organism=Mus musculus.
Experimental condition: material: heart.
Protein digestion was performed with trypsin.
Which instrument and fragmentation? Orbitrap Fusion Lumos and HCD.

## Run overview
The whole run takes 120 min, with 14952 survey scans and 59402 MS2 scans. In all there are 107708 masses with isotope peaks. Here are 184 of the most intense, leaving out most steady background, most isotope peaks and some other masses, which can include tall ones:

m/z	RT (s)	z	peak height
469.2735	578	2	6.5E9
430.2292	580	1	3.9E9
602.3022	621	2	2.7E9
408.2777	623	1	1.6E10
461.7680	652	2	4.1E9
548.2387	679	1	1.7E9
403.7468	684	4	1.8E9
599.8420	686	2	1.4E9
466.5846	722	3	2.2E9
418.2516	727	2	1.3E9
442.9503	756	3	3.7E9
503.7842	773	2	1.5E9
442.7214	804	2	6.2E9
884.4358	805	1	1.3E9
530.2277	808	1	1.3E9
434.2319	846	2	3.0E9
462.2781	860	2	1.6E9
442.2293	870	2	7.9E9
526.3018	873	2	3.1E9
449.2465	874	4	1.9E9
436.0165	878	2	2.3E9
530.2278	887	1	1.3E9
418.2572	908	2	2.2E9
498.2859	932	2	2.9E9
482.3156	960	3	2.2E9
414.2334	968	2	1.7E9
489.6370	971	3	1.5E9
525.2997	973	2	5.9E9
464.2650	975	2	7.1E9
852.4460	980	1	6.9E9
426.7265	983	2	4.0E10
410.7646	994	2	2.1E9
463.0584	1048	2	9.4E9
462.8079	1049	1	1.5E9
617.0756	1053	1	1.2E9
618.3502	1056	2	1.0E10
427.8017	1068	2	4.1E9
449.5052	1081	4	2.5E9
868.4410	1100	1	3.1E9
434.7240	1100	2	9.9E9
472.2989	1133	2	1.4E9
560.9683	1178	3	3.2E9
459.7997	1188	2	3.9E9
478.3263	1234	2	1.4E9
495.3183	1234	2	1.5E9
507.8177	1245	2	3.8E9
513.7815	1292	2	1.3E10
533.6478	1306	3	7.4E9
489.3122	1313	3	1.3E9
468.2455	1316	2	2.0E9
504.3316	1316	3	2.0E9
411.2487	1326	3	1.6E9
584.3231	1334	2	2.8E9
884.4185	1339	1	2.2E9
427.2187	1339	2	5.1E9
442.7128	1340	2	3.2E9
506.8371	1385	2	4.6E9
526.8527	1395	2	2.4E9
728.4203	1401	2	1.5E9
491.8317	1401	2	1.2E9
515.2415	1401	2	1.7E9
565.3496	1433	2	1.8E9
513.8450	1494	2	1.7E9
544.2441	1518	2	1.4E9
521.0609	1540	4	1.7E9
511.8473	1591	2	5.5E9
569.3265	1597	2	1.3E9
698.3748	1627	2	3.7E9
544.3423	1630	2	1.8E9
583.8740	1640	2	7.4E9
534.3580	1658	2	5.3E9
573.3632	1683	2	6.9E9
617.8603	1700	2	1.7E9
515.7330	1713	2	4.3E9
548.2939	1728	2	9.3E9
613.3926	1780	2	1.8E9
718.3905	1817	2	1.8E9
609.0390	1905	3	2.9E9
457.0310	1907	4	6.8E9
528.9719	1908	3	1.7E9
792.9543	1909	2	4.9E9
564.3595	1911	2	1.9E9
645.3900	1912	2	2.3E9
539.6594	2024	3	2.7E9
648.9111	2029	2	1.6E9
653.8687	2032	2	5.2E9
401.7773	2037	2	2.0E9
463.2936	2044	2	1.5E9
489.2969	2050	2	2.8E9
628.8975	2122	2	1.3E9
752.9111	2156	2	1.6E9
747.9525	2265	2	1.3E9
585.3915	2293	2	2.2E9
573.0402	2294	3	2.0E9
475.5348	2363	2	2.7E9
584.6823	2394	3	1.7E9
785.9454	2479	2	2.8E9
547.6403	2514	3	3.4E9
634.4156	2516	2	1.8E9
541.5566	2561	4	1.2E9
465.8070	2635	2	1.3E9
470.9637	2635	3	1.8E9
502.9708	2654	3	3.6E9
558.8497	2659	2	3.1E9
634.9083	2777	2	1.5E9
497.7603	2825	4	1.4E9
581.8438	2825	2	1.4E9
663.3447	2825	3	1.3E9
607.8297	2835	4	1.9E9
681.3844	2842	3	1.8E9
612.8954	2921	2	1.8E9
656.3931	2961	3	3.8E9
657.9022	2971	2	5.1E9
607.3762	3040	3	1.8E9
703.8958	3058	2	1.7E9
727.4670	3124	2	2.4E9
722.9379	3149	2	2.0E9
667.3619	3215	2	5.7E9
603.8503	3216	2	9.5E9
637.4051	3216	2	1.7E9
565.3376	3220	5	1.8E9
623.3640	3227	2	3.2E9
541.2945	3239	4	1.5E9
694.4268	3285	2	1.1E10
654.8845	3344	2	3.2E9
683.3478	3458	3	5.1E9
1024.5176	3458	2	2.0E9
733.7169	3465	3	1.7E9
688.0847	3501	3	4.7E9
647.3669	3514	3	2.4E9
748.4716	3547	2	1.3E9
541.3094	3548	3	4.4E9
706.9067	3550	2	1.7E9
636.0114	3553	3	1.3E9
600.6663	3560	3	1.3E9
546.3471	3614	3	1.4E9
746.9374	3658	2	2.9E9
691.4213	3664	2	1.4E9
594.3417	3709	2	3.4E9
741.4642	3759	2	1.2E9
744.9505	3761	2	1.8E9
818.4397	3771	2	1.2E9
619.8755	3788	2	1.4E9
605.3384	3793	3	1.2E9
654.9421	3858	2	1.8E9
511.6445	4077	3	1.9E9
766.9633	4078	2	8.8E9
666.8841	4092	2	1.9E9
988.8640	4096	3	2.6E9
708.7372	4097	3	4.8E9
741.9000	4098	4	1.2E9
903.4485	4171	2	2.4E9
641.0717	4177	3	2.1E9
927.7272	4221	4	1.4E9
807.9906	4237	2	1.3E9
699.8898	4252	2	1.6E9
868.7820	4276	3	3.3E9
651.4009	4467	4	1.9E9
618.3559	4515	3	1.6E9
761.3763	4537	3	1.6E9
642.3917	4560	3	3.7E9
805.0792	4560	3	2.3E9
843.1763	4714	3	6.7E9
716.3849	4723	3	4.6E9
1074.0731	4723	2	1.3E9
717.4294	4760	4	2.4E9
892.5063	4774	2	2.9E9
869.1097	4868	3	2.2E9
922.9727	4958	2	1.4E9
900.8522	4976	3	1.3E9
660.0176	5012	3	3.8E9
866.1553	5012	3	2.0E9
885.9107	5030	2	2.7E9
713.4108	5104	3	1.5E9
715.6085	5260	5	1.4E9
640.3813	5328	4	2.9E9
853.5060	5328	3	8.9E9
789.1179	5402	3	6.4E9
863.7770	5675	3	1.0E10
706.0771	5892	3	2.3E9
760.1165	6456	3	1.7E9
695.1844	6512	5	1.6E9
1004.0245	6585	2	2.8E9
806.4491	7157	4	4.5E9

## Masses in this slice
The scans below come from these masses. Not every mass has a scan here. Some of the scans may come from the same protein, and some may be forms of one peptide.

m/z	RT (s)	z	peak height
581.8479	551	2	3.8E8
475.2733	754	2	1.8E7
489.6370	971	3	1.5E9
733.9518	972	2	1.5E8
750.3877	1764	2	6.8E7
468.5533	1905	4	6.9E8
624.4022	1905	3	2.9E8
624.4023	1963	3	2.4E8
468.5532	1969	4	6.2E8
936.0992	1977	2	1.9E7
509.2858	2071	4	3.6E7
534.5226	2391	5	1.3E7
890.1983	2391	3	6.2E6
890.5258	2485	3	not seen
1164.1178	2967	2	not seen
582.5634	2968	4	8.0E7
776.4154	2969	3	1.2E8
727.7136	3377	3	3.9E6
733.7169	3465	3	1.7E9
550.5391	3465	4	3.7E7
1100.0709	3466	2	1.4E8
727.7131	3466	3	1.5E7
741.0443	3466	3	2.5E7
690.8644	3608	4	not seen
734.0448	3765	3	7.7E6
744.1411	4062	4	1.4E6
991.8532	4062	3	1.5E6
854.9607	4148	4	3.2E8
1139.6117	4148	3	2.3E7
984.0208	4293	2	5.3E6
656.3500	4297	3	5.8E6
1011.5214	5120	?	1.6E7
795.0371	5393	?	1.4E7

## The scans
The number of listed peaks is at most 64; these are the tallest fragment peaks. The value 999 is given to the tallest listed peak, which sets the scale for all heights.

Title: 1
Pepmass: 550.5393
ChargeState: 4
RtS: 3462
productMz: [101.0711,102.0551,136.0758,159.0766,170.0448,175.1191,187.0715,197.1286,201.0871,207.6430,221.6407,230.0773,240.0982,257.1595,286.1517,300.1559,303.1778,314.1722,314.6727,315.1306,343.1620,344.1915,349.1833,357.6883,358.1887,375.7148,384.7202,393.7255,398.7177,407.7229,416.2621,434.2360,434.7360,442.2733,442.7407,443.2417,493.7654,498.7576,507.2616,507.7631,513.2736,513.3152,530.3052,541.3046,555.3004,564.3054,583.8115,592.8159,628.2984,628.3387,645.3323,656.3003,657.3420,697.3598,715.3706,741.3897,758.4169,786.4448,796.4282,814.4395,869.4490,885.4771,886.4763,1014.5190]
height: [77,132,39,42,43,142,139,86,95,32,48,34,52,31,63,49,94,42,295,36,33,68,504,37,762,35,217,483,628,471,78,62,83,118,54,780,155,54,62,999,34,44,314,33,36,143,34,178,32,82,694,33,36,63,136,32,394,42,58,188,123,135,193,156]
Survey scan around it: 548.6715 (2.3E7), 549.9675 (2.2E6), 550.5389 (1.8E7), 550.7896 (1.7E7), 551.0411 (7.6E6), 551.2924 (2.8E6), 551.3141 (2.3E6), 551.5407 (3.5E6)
Assignments:
101.0711	Imm-Q
102.0551	Imm-E
159.0766	internal AD-CO
175.1191	y1
187.0715	internal AD
201.0871	internal AE
221.6407	b1 2+
230.0773	internal DN
257.1595	b2 2+
286.1517	y2-NH3
300.1559	internal VAE
303.1778	y2
314.1722	internal AEL
314.6727	b3 2+
315.1306	internal GEQ
343.1620	internal IDN
349.1833	b4-H2O 2+
358.1887	b4 2+
398.7177	b5-H2O 2+
407.7229	b5 2+
416.2621	y3
434.2360	b6-H2O 2+
434.7360	y7-H2O 2+
442.2733	b1
443.2417	b6 2+
498.7576	b7-H2O 2+
507.7631	b7 2+
513.2736	y4-NH3
513.3152	b2
530.3052	y4
555.3004	b8-H2O 2+
564.3054	b8 2+
583.8115	b9-H2O 2+
592.8159	b9 2+
628.3387	b3
645.3323	y5
657.3420	b10 2+
697.3598	b4-H2O
715.3706	b4
741.3897	y6-NH3
758.4169	y6
786.4448	a5
796.4282	b5-H2O
814.4395	b5
869.4490	y7-NH3
885.4771	b6
886.4763	y7
1014.5190	b7
Candidate: (tmtpro)-HADSVAELGEQIDNLQR
Confidence in the match: 99%

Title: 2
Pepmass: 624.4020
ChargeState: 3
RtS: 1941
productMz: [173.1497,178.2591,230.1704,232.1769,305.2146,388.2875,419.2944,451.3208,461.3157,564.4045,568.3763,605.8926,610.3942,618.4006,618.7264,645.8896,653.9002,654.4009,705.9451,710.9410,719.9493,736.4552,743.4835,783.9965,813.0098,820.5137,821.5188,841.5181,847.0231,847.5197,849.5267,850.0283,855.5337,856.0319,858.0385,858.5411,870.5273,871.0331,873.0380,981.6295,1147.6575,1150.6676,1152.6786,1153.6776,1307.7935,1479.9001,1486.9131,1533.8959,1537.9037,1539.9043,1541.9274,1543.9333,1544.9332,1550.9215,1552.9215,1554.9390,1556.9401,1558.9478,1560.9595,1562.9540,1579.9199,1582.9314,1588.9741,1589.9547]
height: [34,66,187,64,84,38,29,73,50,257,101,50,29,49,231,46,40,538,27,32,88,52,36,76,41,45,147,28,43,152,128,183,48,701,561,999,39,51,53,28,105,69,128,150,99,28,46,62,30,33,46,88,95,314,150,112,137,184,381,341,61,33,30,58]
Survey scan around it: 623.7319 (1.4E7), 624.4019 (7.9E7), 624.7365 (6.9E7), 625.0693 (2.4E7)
Assignments:
305.2146	intact tag
451.3208	y1
461.3157	b1
564.4045	y2
568.3763	b4 2+
618.4006	parent-H2O 3+
618.7264	parent-NH3 3+
645.8896	b6-NH3 2+
654.4009	b6 2+
705.9451	y7 2+
710.9410	b7 2+
736.4552	y4
1307.7935	b6
Candidate: (tmtpro)-RK(tmtpro)LEGDLK(tmtpro)
Confidence in the match: 95%

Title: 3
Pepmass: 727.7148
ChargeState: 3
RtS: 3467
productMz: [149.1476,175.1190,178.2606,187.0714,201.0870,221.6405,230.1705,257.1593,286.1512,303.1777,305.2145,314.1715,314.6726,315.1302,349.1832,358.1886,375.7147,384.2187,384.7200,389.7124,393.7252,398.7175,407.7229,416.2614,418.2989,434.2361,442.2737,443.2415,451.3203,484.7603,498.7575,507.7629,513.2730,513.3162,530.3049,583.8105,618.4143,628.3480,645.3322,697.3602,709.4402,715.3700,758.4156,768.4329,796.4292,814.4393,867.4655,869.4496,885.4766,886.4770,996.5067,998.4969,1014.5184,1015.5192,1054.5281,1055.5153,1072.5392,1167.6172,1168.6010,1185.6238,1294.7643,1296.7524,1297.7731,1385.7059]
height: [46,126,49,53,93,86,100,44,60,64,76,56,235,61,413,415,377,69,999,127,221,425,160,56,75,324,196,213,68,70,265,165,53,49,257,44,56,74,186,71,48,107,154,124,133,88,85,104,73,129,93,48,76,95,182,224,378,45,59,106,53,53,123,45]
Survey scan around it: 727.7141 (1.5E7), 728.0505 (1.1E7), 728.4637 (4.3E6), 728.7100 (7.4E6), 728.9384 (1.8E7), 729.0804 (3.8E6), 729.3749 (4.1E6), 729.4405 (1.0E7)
Assignments: none made
Candidate: unknown

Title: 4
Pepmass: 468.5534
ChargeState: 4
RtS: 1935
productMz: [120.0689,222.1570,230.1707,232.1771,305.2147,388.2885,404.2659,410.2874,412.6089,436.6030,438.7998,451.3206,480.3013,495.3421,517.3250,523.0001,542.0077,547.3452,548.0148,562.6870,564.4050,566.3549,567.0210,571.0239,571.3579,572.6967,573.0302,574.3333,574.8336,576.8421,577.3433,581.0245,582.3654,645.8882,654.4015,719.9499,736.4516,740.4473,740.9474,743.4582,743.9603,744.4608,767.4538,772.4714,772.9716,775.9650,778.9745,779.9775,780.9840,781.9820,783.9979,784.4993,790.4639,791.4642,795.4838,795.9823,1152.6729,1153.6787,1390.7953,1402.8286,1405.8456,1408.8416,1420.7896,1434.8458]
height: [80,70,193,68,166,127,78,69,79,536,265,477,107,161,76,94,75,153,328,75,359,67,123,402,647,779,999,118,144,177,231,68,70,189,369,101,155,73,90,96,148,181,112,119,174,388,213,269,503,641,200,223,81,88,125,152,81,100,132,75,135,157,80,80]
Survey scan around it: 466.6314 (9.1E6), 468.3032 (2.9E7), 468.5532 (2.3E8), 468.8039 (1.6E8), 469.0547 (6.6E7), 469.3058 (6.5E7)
The same neutral mass as scan 2, at another charge and at about the same time. Shared peaks include scan 2's b6 2+, y1, y2 and y4.
Assignments:
305.2147	intact tag
436.6030	b6 3+
438.7998	b2-NH3 2+
451.3206	y1
495.3421	b3-NH3 2+
564.4050	y2
645.8882	b6-NH3 2+
654.4015	b6 2+
736.4516	y4
Candidate: (tmtpro)-RK(tmtpro)LEGDLK(tmtpro)
Confidence in the match: 90%

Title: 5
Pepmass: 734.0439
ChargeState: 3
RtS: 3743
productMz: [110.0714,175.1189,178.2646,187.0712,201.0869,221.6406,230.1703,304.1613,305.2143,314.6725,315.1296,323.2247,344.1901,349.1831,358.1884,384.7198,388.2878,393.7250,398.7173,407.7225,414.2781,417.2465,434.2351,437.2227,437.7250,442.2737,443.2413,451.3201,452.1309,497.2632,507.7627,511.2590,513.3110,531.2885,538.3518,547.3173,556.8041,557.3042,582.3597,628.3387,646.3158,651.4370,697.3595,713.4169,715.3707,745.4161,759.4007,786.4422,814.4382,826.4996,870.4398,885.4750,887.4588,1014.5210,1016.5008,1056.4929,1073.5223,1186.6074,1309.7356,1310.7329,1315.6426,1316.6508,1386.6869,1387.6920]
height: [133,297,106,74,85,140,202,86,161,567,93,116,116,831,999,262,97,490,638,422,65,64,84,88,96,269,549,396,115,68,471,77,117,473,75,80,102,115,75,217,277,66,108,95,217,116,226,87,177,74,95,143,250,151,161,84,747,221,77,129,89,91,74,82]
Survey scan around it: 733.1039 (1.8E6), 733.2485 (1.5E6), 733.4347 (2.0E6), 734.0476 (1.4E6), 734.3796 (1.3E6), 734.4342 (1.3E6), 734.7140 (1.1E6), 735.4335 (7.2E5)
Relative to scan 1, this peptide measures about 0.98 Da heavier. The peaks in common include scan 1's b4 2+, b5, b5 2+, b6, b6 2+, b7, b7 2+ and y1. Shifted by that mass: that scan's y2 to 304.1613, y3 to 417.2465, y4 to 531.2885, y5 to 646.3158, y6 to 759.4007.
Assignments:
110.0714	Imm-H
175.1189	y1
187.0712	internal AD
201.0869	internal AE
221.6406	b1 2+
304.1613	y2
305.2143	intact tag
314.6725	b3 2+
315.1296	internal GEQ
349.1831	b4-H2O 2+
358.1884	b4 2+
398.7173	b5-H2O 2+
407.7225	b5 2+
414.2781	a1
417.2465	y3
434.2351	b6-H2O 2+
442.2737	b1
443.2413	b6 2+
507.7627	b7 2+
513.3110	b2
531.2885	y4
628.3387	b3
646.3158	y5
697.3595	b4-H2O
715.3707	b4
759.4007	y6
786.4422	a5
814.4382	b5
870.4398	y7-NH3
885.4750	b6
887.4588	y7
1014.5210	b7
1016.5008	y8
1056.4929	y9-NH3
1073.5223	y9
1186.6074	y10
1315.6426	y11
1316.6508	y11 13C
1386.6869	y12
1387.6920	y12 13C
Candidate: (tmtpro)-HADSVAELGEQIDNLQ(deam)R
Confidence in the match: 98%

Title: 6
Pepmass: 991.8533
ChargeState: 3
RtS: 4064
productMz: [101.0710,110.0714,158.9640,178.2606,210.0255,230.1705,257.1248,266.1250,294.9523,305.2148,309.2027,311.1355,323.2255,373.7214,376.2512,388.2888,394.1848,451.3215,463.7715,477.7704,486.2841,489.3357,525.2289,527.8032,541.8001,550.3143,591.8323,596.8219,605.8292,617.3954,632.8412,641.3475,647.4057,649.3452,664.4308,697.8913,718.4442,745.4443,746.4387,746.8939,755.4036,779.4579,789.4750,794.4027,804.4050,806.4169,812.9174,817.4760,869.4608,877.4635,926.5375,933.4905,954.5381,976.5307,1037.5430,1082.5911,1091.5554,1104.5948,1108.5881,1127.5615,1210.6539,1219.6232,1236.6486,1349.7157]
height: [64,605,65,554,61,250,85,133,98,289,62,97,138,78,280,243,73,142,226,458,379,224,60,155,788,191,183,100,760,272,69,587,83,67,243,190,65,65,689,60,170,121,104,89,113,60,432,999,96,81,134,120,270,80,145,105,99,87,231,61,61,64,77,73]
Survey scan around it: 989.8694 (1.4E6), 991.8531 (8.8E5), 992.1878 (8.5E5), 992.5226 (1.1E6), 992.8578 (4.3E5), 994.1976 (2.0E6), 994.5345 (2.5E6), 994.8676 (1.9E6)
Assignments:
101.0710	Imm-Q
110.0714	Imm-H
257.1248	internal QQ
266.1250	internal HQ
305.2148	intact tag
376.2512	b1
394.1848	internal HQQ
477.7704	b6 2+
489.3357	b2
541.8001	b7 2+
596.8219	b8-H2O 2+
605.8292	b8 2+
617.3954	b3
632.8412	b9-NH3 2+
641.3475	b9 2+
647.4057	y3-NH3
664.4308	y3
697.8913	b10 2+
718.4442	a4
746.4387	b4
746.8939	b11-NH3 2+
755.4036	b11 2+
779.4579	y4
789.4750	a5
804.4050	b12-NH3 2+
806.4169	internal EEDK(tmtpro)
812.9174	b12 2+
817.4760	b5
869.4608	b13 2+
926.5375	a6
933.4905	b14 2+
954.5381	b6
1037.5430	y6
1082.5911	b7
1091.5554	y7-NH3
1108.5881	y7
1210.6539	b8
1219.6232	y8-NH3
1236.6486	y8
1349.7157	y9
Candidate: (tmtpro)-ALQEAHQQALDDLQAEEDK(tmtpro)VN
Confidence in the match: 99%

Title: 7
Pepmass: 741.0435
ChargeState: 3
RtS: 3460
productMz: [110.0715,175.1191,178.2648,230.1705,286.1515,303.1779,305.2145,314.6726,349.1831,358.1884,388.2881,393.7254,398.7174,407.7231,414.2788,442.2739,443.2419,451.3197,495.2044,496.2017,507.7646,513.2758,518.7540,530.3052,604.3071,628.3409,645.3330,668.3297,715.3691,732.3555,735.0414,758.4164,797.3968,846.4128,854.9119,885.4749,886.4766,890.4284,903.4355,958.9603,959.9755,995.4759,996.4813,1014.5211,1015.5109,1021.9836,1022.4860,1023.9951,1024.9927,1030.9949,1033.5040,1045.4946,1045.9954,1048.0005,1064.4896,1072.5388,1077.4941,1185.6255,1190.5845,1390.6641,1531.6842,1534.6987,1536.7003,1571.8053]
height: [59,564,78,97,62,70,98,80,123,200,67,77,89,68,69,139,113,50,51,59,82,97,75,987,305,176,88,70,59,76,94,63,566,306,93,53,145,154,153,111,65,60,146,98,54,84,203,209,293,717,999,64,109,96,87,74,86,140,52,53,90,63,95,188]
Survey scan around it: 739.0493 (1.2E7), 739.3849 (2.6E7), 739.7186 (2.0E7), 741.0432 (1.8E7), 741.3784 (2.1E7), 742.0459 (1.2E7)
Against scan 1, this peptide measures about 21.98 Da heavier. Shared peaks include that scan's b6, b6 2+, y1, y2, y4, y5, y6 and y7. Moved by the same mass, divided by the ion's charge: that scan's b7 2+ to 518.7540, b10 2+ to 668.3297.
Assignments:
110.0715	Imm-H
175.1191	y1
286.1515	y2-NH3
303.1779	y2
305.2145	intact tag
314.6726	b3 2+
349.1831	b4-H2O 2+
358.1884	b4 2+
398.7174	b5-H2O 2+
407.7231	b5 2+
414.2788	a1
442.2739	b1
443.2419	b6 2+
513.2758	y4-NH3
518.7540	b7 2+
530.3052	y4
628.3409	b3
645.3330	y5
668.3297	b10 2+
715.3691	b4
732.3555	b11 2+
735.0414	parent-H2O 3+
758.4164	y6
797.3968	y14 2+
846.4128	b13 2+
854.9119	y15 2+
885.4749	b6
886.4766	y7
890.4284	y16 2+
903.4355	b14 2+
959.9755	b15 2+
1015.5109	y8
1072.5388	y9
1185.6255	y10
1390.6641	y12-NH3
Candidate: (tmtpro)-HADSVAELGEQIDNLQR plus a sodium ion in place of a proton (+21.982 Da), site not determined
Confidence in the match: 90%

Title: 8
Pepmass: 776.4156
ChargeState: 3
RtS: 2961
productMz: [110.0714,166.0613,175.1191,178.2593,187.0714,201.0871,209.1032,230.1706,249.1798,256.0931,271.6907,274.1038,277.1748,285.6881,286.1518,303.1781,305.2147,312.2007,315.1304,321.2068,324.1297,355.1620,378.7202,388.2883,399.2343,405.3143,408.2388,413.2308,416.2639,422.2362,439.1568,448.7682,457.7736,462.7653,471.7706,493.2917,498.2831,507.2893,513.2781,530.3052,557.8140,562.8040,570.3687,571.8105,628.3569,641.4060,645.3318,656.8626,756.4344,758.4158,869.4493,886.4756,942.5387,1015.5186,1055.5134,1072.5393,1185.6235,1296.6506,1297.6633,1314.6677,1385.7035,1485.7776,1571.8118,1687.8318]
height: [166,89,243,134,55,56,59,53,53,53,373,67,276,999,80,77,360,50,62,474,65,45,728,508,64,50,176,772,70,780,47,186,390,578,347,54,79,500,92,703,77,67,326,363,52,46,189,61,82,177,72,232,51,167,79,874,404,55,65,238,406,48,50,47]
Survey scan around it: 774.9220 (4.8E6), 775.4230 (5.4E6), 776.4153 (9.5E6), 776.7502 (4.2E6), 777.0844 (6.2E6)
Relative to scan 1, this peptide measures about 128.10 Da heavier. Recurring here: that scan's y1, y2, y3, y4, y5, y6 and y7. Moved by the same mass, divided by the ion's charge: scan 1's b1 to 570.3687 (b2 here), b1 2+ to 285.6881 (b2 2+ here), b2 to 641.4060 (b3 here), b2 2+ to 321.2068 (b3 2+ here), b3 to 756.4344 (b4 here).
Assignments:
110.0714	Imm-H
175.1191	y1
187.0714	internal AD
201.0871	internal AE
209.1032	internal HA
256.0931	internal ADS-H2O
274.1038	internal ADS
277.1748	b2-NH3 2+
285.6881	b2 2+
286.1518	y2-NH3
303.1781	y2
305.2147	intact tag
312.2007	b3-H2O 2+
315.1304	internal GEQ
321.2068	b3 2+
324.1297	internal HAD
378.7202	b4 2+
399.2343	y3-NH3
405.3143	a1
413.2308	b5-H2O 2+
416.2639	y3
422.2362	b5 2+
462.7653	b6-H2O 2+
471.7706	b6 2+
498.2831	b7-H2O 2+
507.2893	b7 2+
513.2781	y4-NH3
530.3052	y4
562.8040	b8-H2O 2+
570.3687	b2
571.8105	b8 2+
628.3569	b9 2+
641.4060	b3
645.3318	y5
656.8626	b10 2+
756.4344	b4
758.4158	y6
869.4493	y7-NH3
886.4756	y7
942.5387	b6
1015.5186	y8
1055.5134	y9-NH3
1072.5393	y9
1185.6235	y10
1296.6506	y11-H2O
1297.6633	y11-H2O 13C
1314.6677	y11
1385.7035	y12
1571.8118	y14
Candidate: (tmtpro)-KHADSVAELGEQIDNLQR
Confidence in the match: 99%

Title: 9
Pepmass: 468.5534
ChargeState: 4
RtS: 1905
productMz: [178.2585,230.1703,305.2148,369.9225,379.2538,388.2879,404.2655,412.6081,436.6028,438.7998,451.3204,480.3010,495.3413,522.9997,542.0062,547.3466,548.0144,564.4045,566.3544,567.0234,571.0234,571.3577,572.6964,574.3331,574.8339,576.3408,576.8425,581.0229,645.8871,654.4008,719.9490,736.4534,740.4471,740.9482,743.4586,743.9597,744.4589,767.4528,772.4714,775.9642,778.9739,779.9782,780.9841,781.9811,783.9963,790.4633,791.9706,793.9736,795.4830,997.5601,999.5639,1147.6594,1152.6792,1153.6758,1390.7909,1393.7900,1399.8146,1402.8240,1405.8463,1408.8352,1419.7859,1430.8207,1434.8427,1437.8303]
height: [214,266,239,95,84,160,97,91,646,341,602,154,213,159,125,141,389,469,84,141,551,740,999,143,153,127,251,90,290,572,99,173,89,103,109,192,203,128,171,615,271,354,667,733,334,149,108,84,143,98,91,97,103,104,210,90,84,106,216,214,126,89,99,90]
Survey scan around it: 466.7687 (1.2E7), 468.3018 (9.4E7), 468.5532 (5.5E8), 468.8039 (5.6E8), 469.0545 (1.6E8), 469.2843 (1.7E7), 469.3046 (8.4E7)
Same precursor as scan 4. Recurring here: that scan's b6 2+, b6 3+, y1, y2 and y4.
Assignments:
305.2148	intact tag
379.2538	b4 3+
436.6028	b6 3+
438.7998	b2-NH3 2+
451.3204	y1
495.3413	b3-NH3 2+
564.4045	y2
645.8871	b6-NH3 2+
654.4008	b6 2+
736.4534	y4
Candidate: (tmtpro)-RK(tmtpro)LEGDLK(tmtpro)
Confidence in the match: 85%

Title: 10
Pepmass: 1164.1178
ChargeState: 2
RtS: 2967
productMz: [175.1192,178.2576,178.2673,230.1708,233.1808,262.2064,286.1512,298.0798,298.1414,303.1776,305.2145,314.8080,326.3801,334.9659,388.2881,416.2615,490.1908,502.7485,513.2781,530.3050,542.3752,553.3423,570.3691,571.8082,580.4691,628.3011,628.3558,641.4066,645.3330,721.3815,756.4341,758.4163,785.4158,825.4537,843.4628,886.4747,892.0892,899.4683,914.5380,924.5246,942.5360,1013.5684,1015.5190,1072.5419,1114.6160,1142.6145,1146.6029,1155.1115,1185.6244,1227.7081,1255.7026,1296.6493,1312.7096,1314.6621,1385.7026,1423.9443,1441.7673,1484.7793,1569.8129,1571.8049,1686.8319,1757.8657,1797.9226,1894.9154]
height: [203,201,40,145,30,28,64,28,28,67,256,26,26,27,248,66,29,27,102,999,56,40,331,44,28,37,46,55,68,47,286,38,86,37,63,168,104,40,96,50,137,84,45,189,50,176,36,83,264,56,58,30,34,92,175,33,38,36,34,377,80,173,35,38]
The same neutral mass as scan 8, at another charge and at about the same time. A modification may sit on another residue here, which would move the fragments between the two sites. The peaks in common include that scan's y6, y7, y8, y9, y10, y11, y12 and y14.
Assignments:
175.1192	y1
286.1512	y2-NH3
303.1776	y2
305.2145	intact tag
416.2615	y3
513.2781	y4-NH3
530.3050	y4
542.3752	a2
553.3423	b2-NH3
570.3691	b2
628.3011	y5-NH3
628.3558	b9 2+
641.4066	b3
645.3330	y5
721.3815	b11 2+
756.4341	b4
758.4163	y6
785.4158	b12 2+
825.4537	b5-H2O
843.4628	b5
886.4747	y7
899.4683	b14 2+
914.5380	a6
924.5246	b6-H2O
942.5360	b6
1013.5684	b7
1015.5190	y8
1072.5419	y9
1114.6160	a8
1142.6145	b8
1155.1115	parent-H2O 2+
1185.6244	y10
1227.7081	a9
1255.7026	b9
1296.6493	y11-H2O
1312.7096	b10
1314.6621	y11
1385.7026	y12
1441.7673	b11
1484.7793	y13
1569.8129	b12
1571.8049	y14
1686.8319	y15
1757.8657	y16
1797.9226	b14
1894.9154	y17
Candidate: K(tmtpro)HADSVAELGEQIDNLQR
Confidence in the match: 99%

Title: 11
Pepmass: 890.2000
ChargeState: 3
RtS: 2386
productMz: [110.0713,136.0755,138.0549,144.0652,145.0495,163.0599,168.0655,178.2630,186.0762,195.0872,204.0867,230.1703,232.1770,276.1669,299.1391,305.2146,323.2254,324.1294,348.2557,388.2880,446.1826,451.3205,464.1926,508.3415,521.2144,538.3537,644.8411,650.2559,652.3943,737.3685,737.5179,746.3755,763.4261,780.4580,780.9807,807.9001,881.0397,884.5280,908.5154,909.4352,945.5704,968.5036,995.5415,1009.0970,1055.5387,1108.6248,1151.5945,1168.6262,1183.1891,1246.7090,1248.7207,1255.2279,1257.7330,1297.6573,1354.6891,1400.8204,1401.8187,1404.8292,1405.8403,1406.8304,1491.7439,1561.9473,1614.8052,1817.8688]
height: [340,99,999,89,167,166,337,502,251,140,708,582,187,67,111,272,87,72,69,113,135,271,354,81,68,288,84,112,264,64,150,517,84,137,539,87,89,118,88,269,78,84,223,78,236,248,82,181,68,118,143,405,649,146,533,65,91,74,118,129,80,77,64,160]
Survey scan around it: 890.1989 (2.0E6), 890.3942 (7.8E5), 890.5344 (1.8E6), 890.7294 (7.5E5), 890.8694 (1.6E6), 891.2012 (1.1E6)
Assignments:
305.2146	intact tag
451.3205	y1
538.3537	y2
652.3943	y3
737.5179	b1
763.4261	y4-NH3
780.4580	y4
780.9807	b5 2+
881.0397	b7 2+
884.5280	parent-NH3 3+
908.5154	y5
995.5415	y6
1009.0970	b9 2+
1108.6248	y7
Candidate: (tmtpro)-K(tmtpro)K(tmtpro)EFDISQQNSK(tmtpro)
Confidence in the match: 99%

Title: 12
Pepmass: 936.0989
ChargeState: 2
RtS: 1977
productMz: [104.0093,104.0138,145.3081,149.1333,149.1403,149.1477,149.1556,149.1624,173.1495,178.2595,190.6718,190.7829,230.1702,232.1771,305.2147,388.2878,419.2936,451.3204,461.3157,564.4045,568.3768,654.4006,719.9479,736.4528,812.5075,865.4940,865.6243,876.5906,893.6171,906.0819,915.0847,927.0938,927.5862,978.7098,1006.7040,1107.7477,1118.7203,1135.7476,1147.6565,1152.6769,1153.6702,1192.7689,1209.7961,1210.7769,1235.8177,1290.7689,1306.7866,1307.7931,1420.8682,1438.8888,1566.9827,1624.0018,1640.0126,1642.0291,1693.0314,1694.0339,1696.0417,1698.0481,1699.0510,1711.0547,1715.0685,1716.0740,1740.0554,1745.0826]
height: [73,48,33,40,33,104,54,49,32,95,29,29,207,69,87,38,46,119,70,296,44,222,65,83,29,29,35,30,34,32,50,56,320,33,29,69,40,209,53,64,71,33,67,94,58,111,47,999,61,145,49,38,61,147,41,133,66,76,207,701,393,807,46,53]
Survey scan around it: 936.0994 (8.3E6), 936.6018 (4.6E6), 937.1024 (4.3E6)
The same neutral mass as scan 2, in a different charge state. Recurring here: scan 2's b1, b4 2+, b6, b6 2+, y1, y2 and y4.
Assignments:
305.2147	intact tag
451.3204	y1
461.3157	b1
564.4045	y2
568.3768	b4 2+
654.4006	b6 2+
736.4528	y4
865.4940	y5
865.6243	a2
876.5906	b2-NH3
893.6171	b2
927.0938	parent-H2O 2+
927.5862	parent-NH3 2+
978.7098	a3
1006.7040	b3
1107.7477	a4
1118.7203	b4-NH3
1135.7476	b4
1192.7689	b5
1290.7689	b6-NH3
1307.7931	b6
1420.8682	b7
Candidate: (tmtpro)-RK(tmtpro)LEGDLK(tmtpro)
Confidence in the match: 99%

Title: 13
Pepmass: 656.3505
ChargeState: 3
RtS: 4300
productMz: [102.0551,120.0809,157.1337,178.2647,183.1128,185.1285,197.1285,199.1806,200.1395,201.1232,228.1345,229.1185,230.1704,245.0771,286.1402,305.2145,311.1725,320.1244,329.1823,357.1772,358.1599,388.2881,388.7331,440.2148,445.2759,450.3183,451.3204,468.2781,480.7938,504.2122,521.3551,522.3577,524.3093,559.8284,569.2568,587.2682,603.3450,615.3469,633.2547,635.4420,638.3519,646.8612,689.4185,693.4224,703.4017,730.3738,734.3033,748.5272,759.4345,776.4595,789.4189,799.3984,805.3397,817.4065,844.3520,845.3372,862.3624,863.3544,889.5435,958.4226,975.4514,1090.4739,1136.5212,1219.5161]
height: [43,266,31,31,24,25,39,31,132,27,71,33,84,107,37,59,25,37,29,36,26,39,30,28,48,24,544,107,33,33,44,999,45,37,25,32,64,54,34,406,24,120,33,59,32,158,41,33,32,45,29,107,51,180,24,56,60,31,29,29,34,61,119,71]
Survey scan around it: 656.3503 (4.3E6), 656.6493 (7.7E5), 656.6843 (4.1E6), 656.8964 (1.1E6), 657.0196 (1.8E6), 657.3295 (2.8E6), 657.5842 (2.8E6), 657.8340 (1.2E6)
Assignments:
102.0551	Imm-E
157.1337	internal IA-CO
185.1285	internal IA
200.1395	a2
201.1232	internal LD-CO
228.1345	b2
229.1185	internal LD
245.0771	internal DE
286.1402	internal GLD
305.2145	intact tag
311.1725	b3-H2O
329.1823	b3
357.1772	internal AGLD
358.1599	internal LDE
440.2148	b4-H2O
451.3204	y1
522.3577	y2
569.2568	b5-H2O
587.2682	b5
635.4420	y3
734.3033	b6
748.5272	y4
805.3397	b7
844.3520	b8-H2O
845.3372	b8-NH3
862.3624	b8
958.4226	b9-NH3
975.4514	b9
1090.4739	b10
1219.5161	b11
Candidate: NLTEEM(ox)AGLDEIIAK(tmtpro)
Confidence in the match: 99%

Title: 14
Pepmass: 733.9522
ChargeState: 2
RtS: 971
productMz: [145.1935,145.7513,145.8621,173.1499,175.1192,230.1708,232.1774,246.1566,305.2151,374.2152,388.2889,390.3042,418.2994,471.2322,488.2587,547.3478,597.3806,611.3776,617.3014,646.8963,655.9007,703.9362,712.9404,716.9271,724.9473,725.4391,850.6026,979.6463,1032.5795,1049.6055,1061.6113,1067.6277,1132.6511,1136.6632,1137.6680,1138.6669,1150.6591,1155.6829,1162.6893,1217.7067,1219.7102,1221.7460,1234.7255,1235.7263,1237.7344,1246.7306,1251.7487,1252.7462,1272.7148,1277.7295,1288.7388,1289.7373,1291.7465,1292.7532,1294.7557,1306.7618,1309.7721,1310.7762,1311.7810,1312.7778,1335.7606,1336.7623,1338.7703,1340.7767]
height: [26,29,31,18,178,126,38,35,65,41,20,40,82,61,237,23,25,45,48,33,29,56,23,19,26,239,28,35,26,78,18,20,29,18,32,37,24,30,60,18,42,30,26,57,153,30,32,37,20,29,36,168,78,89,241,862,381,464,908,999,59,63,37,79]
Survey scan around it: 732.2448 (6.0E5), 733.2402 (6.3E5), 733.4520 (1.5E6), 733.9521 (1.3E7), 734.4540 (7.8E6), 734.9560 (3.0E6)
Assignments:
175.1192	y1
246.1566	y2
305.2151	intact tag
374.2152	y3
390.3042	a1
418.2994	b1
471.2322	y4-NH3
488.2587	y4
547.3478	b4 2+
611.3776	b5 2+
617.3014	y5
646.8963	b6 2+
724.9473	parent-H2O 2+
725.4391	parent-NH3 2+
850.6026	b2
979.6463	b3
1032.5795	y6-NH3
1049.6055	y6
1221.7460	b5
Candidate: (tmtpro)-LK(tmtpro)ENQAR
Confidence in the match: 99%

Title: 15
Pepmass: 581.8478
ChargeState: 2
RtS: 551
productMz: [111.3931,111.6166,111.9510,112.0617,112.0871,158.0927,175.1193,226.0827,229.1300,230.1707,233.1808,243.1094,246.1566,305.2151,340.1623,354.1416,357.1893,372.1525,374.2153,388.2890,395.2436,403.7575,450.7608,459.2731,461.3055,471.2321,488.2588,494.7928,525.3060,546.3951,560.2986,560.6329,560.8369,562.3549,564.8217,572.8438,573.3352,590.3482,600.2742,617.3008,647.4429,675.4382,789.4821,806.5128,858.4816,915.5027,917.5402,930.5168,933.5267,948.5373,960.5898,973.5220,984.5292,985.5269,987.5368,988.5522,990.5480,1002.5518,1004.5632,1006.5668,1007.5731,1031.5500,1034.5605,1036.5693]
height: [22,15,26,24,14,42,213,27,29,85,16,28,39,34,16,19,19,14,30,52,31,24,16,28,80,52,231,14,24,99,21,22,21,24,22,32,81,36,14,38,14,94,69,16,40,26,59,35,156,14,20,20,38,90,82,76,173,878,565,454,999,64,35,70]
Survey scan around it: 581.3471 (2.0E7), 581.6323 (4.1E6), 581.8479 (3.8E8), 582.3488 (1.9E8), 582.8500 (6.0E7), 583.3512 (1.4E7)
Compared with scan 14, the neutral mass is about 304.21 Da lighter. The peaks in common include that scan's y1, y2, y3, y4 and y5. Shifted by that mass, divided by the ion's charge: scan 14's b2 to 546.3951, b3 to 675.4382, b4 2+ to 395.2436, b5 to 917.5402, b5 2+ to 459.2731.
Assignments:
112.0871	Imm-R-NH3
158.0927	y1-NH3
175.1193	y1
229.1300	y2-NH3
246.1566	y2
305.2151	intact tag
354.1416	internal ENQ-H2O
357.1893	y3-NH3
372.1525	internal ENQ
374.2153	y3
395.2436	b4 2+
450.7608	b5-NH3 2+
459.2731	b5 2+
471.2321	y4-NH3
488.2588	y4
494.7928	b6 2+
525.3060	y6 2+
546.3951	b2
572.8438	parent-H2O 2+
573.3352	parent-NH3 2+
600.2742	y5-NH3
617.3008	y5
647.4429	a3
675.4382	b3
789.4821	b4
917.5402	b5
Candidate: LK(tmtpro)ENQAR
Confidence in the match: 99%

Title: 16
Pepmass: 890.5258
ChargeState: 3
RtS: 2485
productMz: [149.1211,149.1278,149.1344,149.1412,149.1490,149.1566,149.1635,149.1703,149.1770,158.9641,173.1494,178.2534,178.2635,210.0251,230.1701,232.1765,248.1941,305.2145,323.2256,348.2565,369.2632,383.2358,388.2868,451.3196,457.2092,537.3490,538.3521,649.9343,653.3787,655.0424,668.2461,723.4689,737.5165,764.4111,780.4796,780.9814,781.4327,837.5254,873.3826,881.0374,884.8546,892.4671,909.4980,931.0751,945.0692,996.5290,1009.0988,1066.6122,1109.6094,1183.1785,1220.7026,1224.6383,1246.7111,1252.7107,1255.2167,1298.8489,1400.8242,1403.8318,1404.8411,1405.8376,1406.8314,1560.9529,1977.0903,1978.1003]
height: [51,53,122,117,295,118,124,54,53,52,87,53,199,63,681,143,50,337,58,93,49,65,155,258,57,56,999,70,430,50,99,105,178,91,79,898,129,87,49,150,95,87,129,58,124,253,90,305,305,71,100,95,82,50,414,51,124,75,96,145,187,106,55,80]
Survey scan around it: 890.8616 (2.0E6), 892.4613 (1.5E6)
Compared with scan 11, the neutral mass is about 0.98 Da heavier. Recurring here: that scan's b1, b5 2+, b7 2+, b9 2+, y1 and y2. Shifted by that mass: scan 11's y3 to 653.3787, y4 to 781.4327, y5 to 909.4980, y6 to 996.5290, y7 to 1109.6094.
Assignments:
305.2145	intact tag
369.2632	b1 2+
451.3196	y1
538.3521	y2
649.9343	b3 2+
653.3787	y3
723.4689	b4 2+
737.5165	b1
764.4111	y4-NH3
780.9814	b5 2+
781.4327	y4
837.5254	b6 2+
881.0374	b7 2+
884.8546	parent-NH3 3+
892.4671	y5-NH3
909.4980	y5
945.0692	b8 2+
996.5290	y6
1009.0988	b9 2+
1066.6122	b10 2+
1109.6094	y7
1224.6383	y8
1560.9529	b5
Candidate: (tmtpro)-K(tmtpro)K(tmtpro)EFDISQQN(deam)SK(tmtpro)
Confidence in the match: 99%

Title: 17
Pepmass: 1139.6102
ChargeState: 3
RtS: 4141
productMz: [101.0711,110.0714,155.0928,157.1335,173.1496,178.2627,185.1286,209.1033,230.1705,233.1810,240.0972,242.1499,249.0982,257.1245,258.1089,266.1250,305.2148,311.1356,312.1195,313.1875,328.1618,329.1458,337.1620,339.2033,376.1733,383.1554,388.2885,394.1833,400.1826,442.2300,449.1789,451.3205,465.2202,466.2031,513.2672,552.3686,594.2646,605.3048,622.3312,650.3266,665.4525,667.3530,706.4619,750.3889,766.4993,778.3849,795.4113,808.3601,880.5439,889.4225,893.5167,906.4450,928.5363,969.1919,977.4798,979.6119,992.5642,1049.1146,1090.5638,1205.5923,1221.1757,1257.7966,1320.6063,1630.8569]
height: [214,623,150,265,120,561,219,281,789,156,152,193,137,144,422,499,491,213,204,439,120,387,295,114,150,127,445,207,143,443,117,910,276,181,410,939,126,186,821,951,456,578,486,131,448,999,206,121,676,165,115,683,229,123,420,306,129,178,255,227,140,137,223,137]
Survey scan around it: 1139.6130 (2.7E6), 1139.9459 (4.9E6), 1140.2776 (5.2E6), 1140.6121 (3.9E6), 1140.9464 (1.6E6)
Assignments:
101.0711	Imm-Q
110.0714	Imm-H
157.1335	a2
185.1286	b2
209.1033	internal AH
240.0972	internal QE-H2O
242.1499	internal LQ
257.1245	internal QQ
258.1089	internal QE
266.1250	internal HQ
305.2148	intact tag
311.1356	internal QEA-H2O
313.1875	b3
328.1618	internal QQA
329.1458	internal QEA
337.1620	internal AHQ
394.1833	internal HQQ
442.2300	b4
451.3205	y1
465.2202	internal AHQQ
466.2031	internal QEAH
513.2672	b5
552.3686	y2
622.3312	a6
650.3266	b6
665.4525	y3
706.4619	y7 2+
750.3889	a7
766.4993	y4
778.3849	b7
880.5439	y5
889.4225	b8-NH3
906.4450	b8
928.5363	y11 2+
977.4798	b9
979.6119	y6
992.5642	y12 2+
1049.1146	y13 2+
1090.5638	b10
1205.5923	b11
Candidate: ALQEAHQQALDDLQAEEDK(tmtpro)VNTLTK(tmtpro)
Confidence in the match: 99%

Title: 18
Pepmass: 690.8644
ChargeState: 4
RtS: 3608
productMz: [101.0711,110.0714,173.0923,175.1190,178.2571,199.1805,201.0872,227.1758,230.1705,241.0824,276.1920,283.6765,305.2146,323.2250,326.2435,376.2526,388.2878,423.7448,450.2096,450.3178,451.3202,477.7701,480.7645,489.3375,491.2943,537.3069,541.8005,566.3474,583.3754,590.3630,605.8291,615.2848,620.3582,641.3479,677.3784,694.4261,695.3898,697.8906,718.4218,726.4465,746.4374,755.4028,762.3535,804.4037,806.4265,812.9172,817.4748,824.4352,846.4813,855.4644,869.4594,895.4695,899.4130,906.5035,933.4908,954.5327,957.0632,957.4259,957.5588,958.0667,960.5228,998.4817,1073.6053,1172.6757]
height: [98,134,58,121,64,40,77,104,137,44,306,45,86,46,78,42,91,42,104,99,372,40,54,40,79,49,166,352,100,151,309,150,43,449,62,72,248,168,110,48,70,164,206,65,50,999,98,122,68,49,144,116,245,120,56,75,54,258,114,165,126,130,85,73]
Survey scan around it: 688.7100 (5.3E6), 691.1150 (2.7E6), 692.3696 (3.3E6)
Compared with scan 6, this peptide measures about 213.11 Da lighter. The peaks in common include that scan's b7 2+, b8 2+, b9 2+, b10 2+, b11 2+, b12 2+, b13 2+ and b14 2+. Shifted by that mass: that scan's y3 to 451.3202 (y1 here), y4 to 566.3474 (y2 here), y6 to 824.4352 (y4 here), y7 to 895.4695 (y5 here).
Assignments:
101.0711	Imm-Q
110.0714	Imm-H
173.0923	internal EA-CO
201.0872	internal EA
283.6765	y2 2+
305.2146	intact tag
376.2526	b1
451.3202	y1
477.7701	b6 2+
489.3375	b2
541.8005	b7 2+
566.3474	y2
605.8291	b8 2+
641.3479	b9 2+
677.3784	y3-H2O
695.3898	y3
697.8906	b10 2+
746.4374	b4
755.4028	b11 2+
804.4037	b12-NH3 2+
806.4265	y4-H2O
812.9172	b12 2+
817.4748	b5
824.4352	y4
869.4594	b13 2+
895.4695	y5
933.4908	b14 2+
954.5327	b6
Candidate: (tmtpro)-ALQEAHQQALDDLQAEEDK(tmtpro)
Confidence in the match: 99%

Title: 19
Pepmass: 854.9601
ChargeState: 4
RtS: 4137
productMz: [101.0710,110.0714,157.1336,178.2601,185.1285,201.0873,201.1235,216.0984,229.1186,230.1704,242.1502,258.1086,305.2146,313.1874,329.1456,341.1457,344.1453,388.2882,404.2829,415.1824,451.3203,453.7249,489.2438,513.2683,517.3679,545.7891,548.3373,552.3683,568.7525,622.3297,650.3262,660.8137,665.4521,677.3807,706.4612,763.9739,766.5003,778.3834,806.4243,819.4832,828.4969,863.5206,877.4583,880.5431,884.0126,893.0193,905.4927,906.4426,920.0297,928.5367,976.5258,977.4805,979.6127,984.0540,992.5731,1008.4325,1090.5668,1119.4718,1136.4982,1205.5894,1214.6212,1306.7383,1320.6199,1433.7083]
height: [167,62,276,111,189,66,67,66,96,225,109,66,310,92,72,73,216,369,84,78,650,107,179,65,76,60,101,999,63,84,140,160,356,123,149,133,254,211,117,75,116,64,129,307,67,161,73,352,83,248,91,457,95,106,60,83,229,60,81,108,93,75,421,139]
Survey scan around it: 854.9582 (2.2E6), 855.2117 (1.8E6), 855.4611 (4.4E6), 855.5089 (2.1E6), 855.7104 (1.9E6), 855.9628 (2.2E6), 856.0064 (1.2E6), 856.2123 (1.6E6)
The same neutral mass as scan 17, in a different charge state and at about the same time. The peaks in common include scan 17's y2, y3, y4, y5, y6, y7 2+, y11 2+ and y12 2+.
Assignments:
101.0710	Imm-Q
110.0714	Imm-H
157.1336	a2
185.1285	b2
201.0873	internal EA
201.1235	internal LD-CO
216.0984	internal NT
229.1186	internal LD
242.1502	internal LQ
258.1086	internal QE
305.2146	intact tag
313.1874	b3
329.1456	internal QEA
344.1453	internal LDD
415.1824	internal ALDD
451.3203	y1
453.7249	b8 2+
489.2438	b9 2+
513.2683	b5
545.7891	b10 2+
548.3373	internal DK(tmtpro)
552.3683	y2
622.3297	a6
650.3262	b6
660.8137	b12 2+
665.4521	y3
677.3807	internal EDK(tmtpro)
706.4612	y7 2+
763.9739	y8 2+
766.5003	y4
778.3834	b7
806.4243	internal EEDK(tmtpro)
819.4832	y9-H2O 2+
828.4969	y9 2+
863.5206	y5-NH3
880.5431	y5
884.0126	y10-H2O 2+
893.0193	y10 2+
906.4426	b8
920.0297	y11-NH3 2+
928.5367	y11 2+
977.4805	b9
979.6127	y6
984.0540	y12-NH3 2+
992.5731	y12 2+
1090.5668	b10
1205.5894	b11
1320.6199	b12
1433.7083	b13
Candidate: ALQEAHQQALDDLQAEEDK(tmtpro)VNTLTK(tmtpro)
Confidence in the match: 99%

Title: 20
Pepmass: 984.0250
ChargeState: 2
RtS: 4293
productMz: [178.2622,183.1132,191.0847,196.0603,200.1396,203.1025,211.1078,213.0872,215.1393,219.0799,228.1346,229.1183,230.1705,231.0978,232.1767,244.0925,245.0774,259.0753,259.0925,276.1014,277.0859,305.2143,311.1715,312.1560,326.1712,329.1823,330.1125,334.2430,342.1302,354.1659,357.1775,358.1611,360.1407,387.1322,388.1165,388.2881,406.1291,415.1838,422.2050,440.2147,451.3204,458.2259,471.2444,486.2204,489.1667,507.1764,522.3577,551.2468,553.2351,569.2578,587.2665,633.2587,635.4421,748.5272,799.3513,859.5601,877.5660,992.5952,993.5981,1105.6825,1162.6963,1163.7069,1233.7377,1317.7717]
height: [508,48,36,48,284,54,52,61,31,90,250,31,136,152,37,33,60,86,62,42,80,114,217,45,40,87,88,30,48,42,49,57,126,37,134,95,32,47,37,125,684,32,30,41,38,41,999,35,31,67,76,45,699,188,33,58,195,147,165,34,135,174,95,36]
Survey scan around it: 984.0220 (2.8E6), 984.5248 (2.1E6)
The same neutral mass as scan 13, in a different charge state and at about the same time. Shared peaks include scan 13's b2, b3, b5, y1, y2, y3 and y4.
Assignments:
191.0847	internal M(ox)A-CO
200.1396	a2
203.1025	internal TE-CO
211.1078	b2-NH3
213.0872	internal TE-H2O
215.1393	internal LT
219.0799	internal M(ox)A
228.1346	b2
229.1183	internal LD
231.0978	internal TE
245.0774	internal DE
259.0753	internal EM(ox)-H2O
259.0925	internal EE
276.1014	internal M(ox)AG
277.0859	internal EM(ox)
305.2143	intact tag
311.1715	b3-H2O
312.1560	b3-NH3
329.1823	b3
342.1302	internal TEE-H2O
357.1775	internal AGLD
358.1611	internal LDE
360.1407	internal TEE
388.1165	internal EEM(ox)-H2O
406.1291	internal EEM(ox)
415.1838	internal GLDE
440.2147	b4-H2O
451.3204	y1
458.2259	b4
471.2444	internal LDEI
507.1764	internal TEEM(ox)
522.3577	y2
569.2578	b5-H2O
587.2665	b5
635.4421	y3
748.5272	y4
859.5601	y5-H2O
877.5660	y5
992.5952	y6
993.5981	y6 13C
1105.6825	y7
1162.6963	y8
1163.7069	y8 13C
1233.7377	y9
Candidate: NLTEEM(ox)AGLDEIIAK(tmtpro)
Confidence in the match: 99%

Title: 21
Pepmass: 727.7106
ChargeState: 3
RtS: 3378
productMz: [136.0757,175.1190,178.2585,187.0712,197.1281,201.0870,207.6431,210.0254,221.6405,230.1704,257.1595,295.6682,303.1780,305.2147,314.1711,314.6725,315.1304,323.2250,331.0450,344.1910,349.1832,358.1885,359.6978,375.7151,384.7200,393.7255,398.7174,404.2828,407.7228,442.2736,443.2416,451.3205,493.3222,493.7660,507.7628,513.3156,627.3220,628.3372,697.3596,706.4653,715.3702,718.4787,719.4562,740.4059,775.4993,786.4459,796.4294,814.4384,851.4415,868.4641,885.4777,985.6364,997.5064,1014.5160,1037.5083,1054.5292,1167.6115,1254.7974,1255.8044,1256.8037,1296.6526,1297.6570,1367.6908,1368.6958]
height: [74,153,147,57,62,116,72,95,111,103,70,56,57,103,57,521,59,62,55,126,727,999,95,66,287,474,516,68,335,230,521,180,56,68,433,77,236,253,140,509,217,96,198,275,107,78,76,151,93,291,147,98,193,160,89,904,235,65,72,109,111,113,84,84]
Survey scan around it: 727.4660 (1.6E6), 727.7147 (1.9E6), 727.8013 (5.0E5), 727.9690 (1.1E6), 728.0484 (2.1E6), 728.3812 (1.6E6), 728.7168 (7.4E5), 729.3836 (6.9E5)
Relative to scan 1, the neutral mass is about 18.02 Da lighter. The peaks in common include that scan's b5, b5 2+, b6, b6 2+, b7, b7 2+, y1 and y2. Shifted by that mass: scan 1's y5 to 627.3220, y6 to 740.4059, y7 to 868.4641.
Assignments:
175.1190	y1
187.0712	internal AD
201.0870	internal AE
221.6405	b1 2+
257.1595	b2 2+
303.1780	y2
305.2147	intact tag
314.1711	internal AEL
314.6725	b3 2+
315.1304	internal GEQ
349.1832	b4-H2O 2+
358.1885	b4 2+
398.7174	b5-H2O 2+
407.7228	b5 2+
442.2736	b1
443.2416	b6 2+
507.7628	b7 2+
513.3156	b2
627.3220	y5
628.3372	b3
697.3596	b4-H2O
715.3702	b4
740.4059	y6
786.4459	a5
796.4294	b5-H2O
814.4384	b5
851.4415	y7-NH3
868.4641	y7
885.4777	b6
997.5064	y8
1014.5160	b7
1037.5083	y9-NH3
1054.5292	y9
1167.6115	y10
1296.6526	y11
1297.6570	y11 13C
1367.6908	y12
1368.6958	y12 13C
Candidate: (tmtpro)-HADSVAELGEQID(-h2o)NLQR
Confidence in the match: 85%

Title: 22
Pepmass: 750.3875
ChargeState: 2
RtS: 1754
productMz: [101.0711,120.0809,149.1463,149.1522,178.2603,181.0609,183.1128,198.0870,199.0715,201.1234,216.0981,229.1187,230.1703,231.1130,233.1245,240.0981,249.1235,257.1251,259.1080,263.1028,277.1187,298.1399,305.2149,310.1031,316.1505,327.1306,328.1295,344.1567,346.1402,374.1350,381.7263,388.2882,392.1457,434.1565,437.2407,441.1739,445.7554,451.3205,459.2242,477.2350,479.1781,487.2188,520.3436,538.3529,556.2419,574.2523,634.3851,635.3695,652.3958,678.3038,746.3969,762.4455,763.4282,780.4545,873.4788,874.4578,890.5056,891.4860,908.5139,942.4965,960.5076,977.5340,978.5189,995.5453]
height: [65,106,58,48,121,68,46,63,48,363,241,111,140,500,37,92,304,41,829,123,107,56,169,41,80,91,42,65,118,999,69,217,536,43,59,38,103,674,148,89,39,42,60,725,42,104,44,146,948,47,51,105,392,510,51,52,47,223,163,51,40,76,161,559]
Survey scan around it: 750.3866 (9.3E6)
Against scan 11, this peptide measures about 1168.82 Da lighter. Shared peaks include that scan's y1, y2, y3, y4, y5 and y6.
Assignments:
101.0711	Imm-Q
120.0809	Imm-F
183.1128	internal IS-H2O
198.0870	internal SQ-H2O
201.1234	internal IS
216.0981	internal SQ
229.1187	internal DI
249.1235	a2
257.1251	internal QQ
259.1080	b2-H2O
263.1028	internal FD
277.1187	b2
298.1399	internal DIS-H2O
305.2149	intact tag
316.1505	internal DIS
344.1567	internal SQQ
374.1350	b3-H2O
392.1457	b3
445.7554	y5-H2O 2+
451.3205	y1
487.2188	b4-H2O
520.3436	y2-H2O
538.3529	y2
574.2523	b5-H2O
634.3851	y3-H2O
635.3695	y3-NH3
652.3958	y3
762.4455	y4-H2O
763.4282	y4-NH3
780.4545	y4
890.5056	y5-H2O
891.4860	y5-NH3
908.5139	y5
977.5340	y6-H2O
978.5189	y6-NH3
995.5453	y6
Candidate: EFDISQQNSK(tmtpro)
Confidence in the match: 99%

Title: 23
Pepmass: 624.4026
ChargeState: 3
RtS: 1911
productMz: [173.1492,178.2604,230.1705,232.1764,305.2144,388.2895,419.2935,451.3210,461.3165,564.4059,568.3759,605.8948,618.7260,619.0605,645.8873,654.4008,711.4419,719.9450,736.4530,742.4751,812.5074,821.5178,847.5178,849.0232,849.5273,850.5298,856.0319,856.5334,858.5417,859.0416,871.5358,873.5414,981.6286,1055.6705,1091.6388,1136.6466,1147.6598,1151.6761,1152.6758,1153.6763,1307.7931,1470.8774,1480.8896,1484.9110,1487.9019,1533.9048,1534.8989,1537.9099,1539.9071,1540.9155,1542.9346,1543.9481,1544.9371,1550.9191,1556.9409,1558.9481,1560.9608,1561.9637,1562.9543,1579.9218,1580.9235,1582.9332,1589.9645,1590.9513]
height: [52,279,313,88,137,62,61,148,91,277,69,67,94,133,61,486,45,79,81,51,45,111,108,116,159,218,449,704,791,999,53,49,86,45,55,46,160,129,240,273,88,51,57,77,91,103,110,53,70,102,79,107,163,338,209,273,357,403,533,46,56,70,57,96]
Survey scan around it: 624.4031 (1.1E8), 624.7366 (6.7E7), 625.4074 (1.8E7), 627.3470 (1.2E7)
Same neutral mass as scan 4, in a different charge state and at about the same time. Recurring here: scan 4's b6 2+, y1, y2 and y4.
Assignments:
305.2144	intact tag
451.3210	y1
461.3165	b1
564.4059	y2
568.3759	b4 2+
618.7260	parent-NH3 3+
619.0605	parent-NH3 3+ 13C
645.8873	b6-NH3 2+
654.4008	b6 2+
736.4530	y4
1307.7931	b6
Candidate: (tmtpro)-RK(tmtpro)LEGDLK(tmtpro)
Confidence in the match: 90%

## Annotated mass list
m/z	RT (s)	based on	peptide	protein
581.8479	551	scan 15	LK(tmtpro)ENQAR	Myh6
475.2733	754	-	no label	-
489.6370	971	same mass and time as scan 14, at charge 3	(tmtpro)-LK(tmtpro)ENQAR	Myh6
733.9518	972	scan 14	(tmtpro)-LK(tmtpro)ENQAR	Myh6
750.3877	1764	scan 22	EFDISQQNSK(tmtpro)	Myh6
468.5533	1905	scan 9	(tmtpro)-RK(tmtpro)LEGDLK(tmtpro)	Myh6 (or a close relative)
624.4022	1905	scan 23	(tmtpro)-RK(tmtpro)LEGDLK(tmtpro)	Myh6 (or a close relative)
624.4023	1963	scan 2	(tmtpro)-RK(tmtpro)LEGDLK(tmtpro)	Myh6 (or a close relative)
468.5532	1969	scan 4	(tmtpro)-RK(tmtpro)LEGDLK(tmtpro)	Myh6 (or a close relative)
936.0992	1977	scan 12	(tmtpro)-RK(tmtpro)LEGDLK(tmtpro)	Myh6 (or a close relative)
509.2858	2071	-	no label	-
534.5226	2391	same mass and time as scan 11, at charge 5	(tmtpro)-K(tmtpro)K(tmtpro)EFDISQQNSK(tmtpro)	Myh6
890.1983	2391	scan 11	(tmtpro)-K(tmtpro)K(tmtpro)EFDISQQNSK(tmtpro)	Myh6
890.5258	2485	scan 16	(tmtpro)-K(tmtpro)K(tmtpro)EFDISQQN(deam)SK(tmtpro)	Myh6
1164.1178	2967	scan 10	K(tmtpro)HADSVAELGEQIDNLQR	Myh6 (or a close relative)
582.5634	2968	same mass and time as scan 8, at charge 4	(tmtpro)-KHADSVAELGEQIDNLQR	Myh6 (or a close relative)
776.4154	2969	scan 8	(tmtpro)-KHADSVAELGEQIDNLQR	Myh6 (or a close relative)
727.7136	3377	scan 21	(tmtpro)-HADSVAELGEQID(-h2o)NLQR	Myh6 (or a close relative)
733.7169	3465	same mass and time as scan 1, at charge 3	(tmtpro)-HADSVAELGEQIDNLQR	Myh6 (or a close relative)
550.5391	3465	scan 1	(tmtpro)-HADSVAELGEQIDNLQR	Myh6 (or a close relative)
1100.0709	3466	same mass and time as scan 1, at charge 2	(tmtpro)-HADSVAELGEQIDNLQR	Myh6 (or a close relative)
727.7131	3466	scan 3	no label	-
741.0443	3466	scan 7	(tmtpro)-HADSVAELGEQIDNLQR + a sodium ion in place of a proton (+21.982 Da) (site open)	Myh6 (or a close relative)
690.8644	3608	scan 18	(tmtpro)-ALQEAHQQALDDLQAEEDK(tmtpro)	Myh6 (or a close relative)
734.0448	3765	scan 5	(tmtpro)-HADSVAELGEQIDNLQ(deam)R	Myh6 (or a close relative)
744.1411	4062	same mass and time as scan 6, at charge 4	(tmtpro)-ALQEAHQQALDDLQAEEDK(tmtpro)VN	Myh6 (or a close relative)
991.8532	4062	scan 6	(tmtpro)-ALQEAHQQALDDLQAEEDK(tmtpro)VN	Myh6 (or a close relative)
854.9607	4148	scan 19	ALQEAHQQALDDLQAEEDK(tmtpro)VNTLTK(tmtpro)	Myh6 (or a close relative)
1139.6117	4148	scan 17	ALQEAHQQALDDLQAEEDK(tmtpro)VNTLTK(tmtpro)	Myh6 (or a close relative)
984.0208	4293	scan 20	NLTEEM(ox)AGLDEIIAK(tmtpro)	Myh6
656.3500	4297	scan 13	NLTEEM(ox)AGLDEIIAK(tmtpro)	Myh6
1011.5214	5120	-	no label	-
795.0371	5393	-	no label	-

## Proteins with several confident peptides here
- Scans 1, 2, 4, 5, 6, 7, 8, 9, 10, 11, 12, 13, 14, 15, 16, 17, 18, 19, 20, 21, 22 and 23: 10 peptides of Myosin-6 (Myh6, Q02566). These scans cover residues 979-993, 1000-1024, 1055-1062, 1084-1095, 1110-1116 and 1197-1214 of its 1938 residues. 6 of the peptides could also come from a close relative.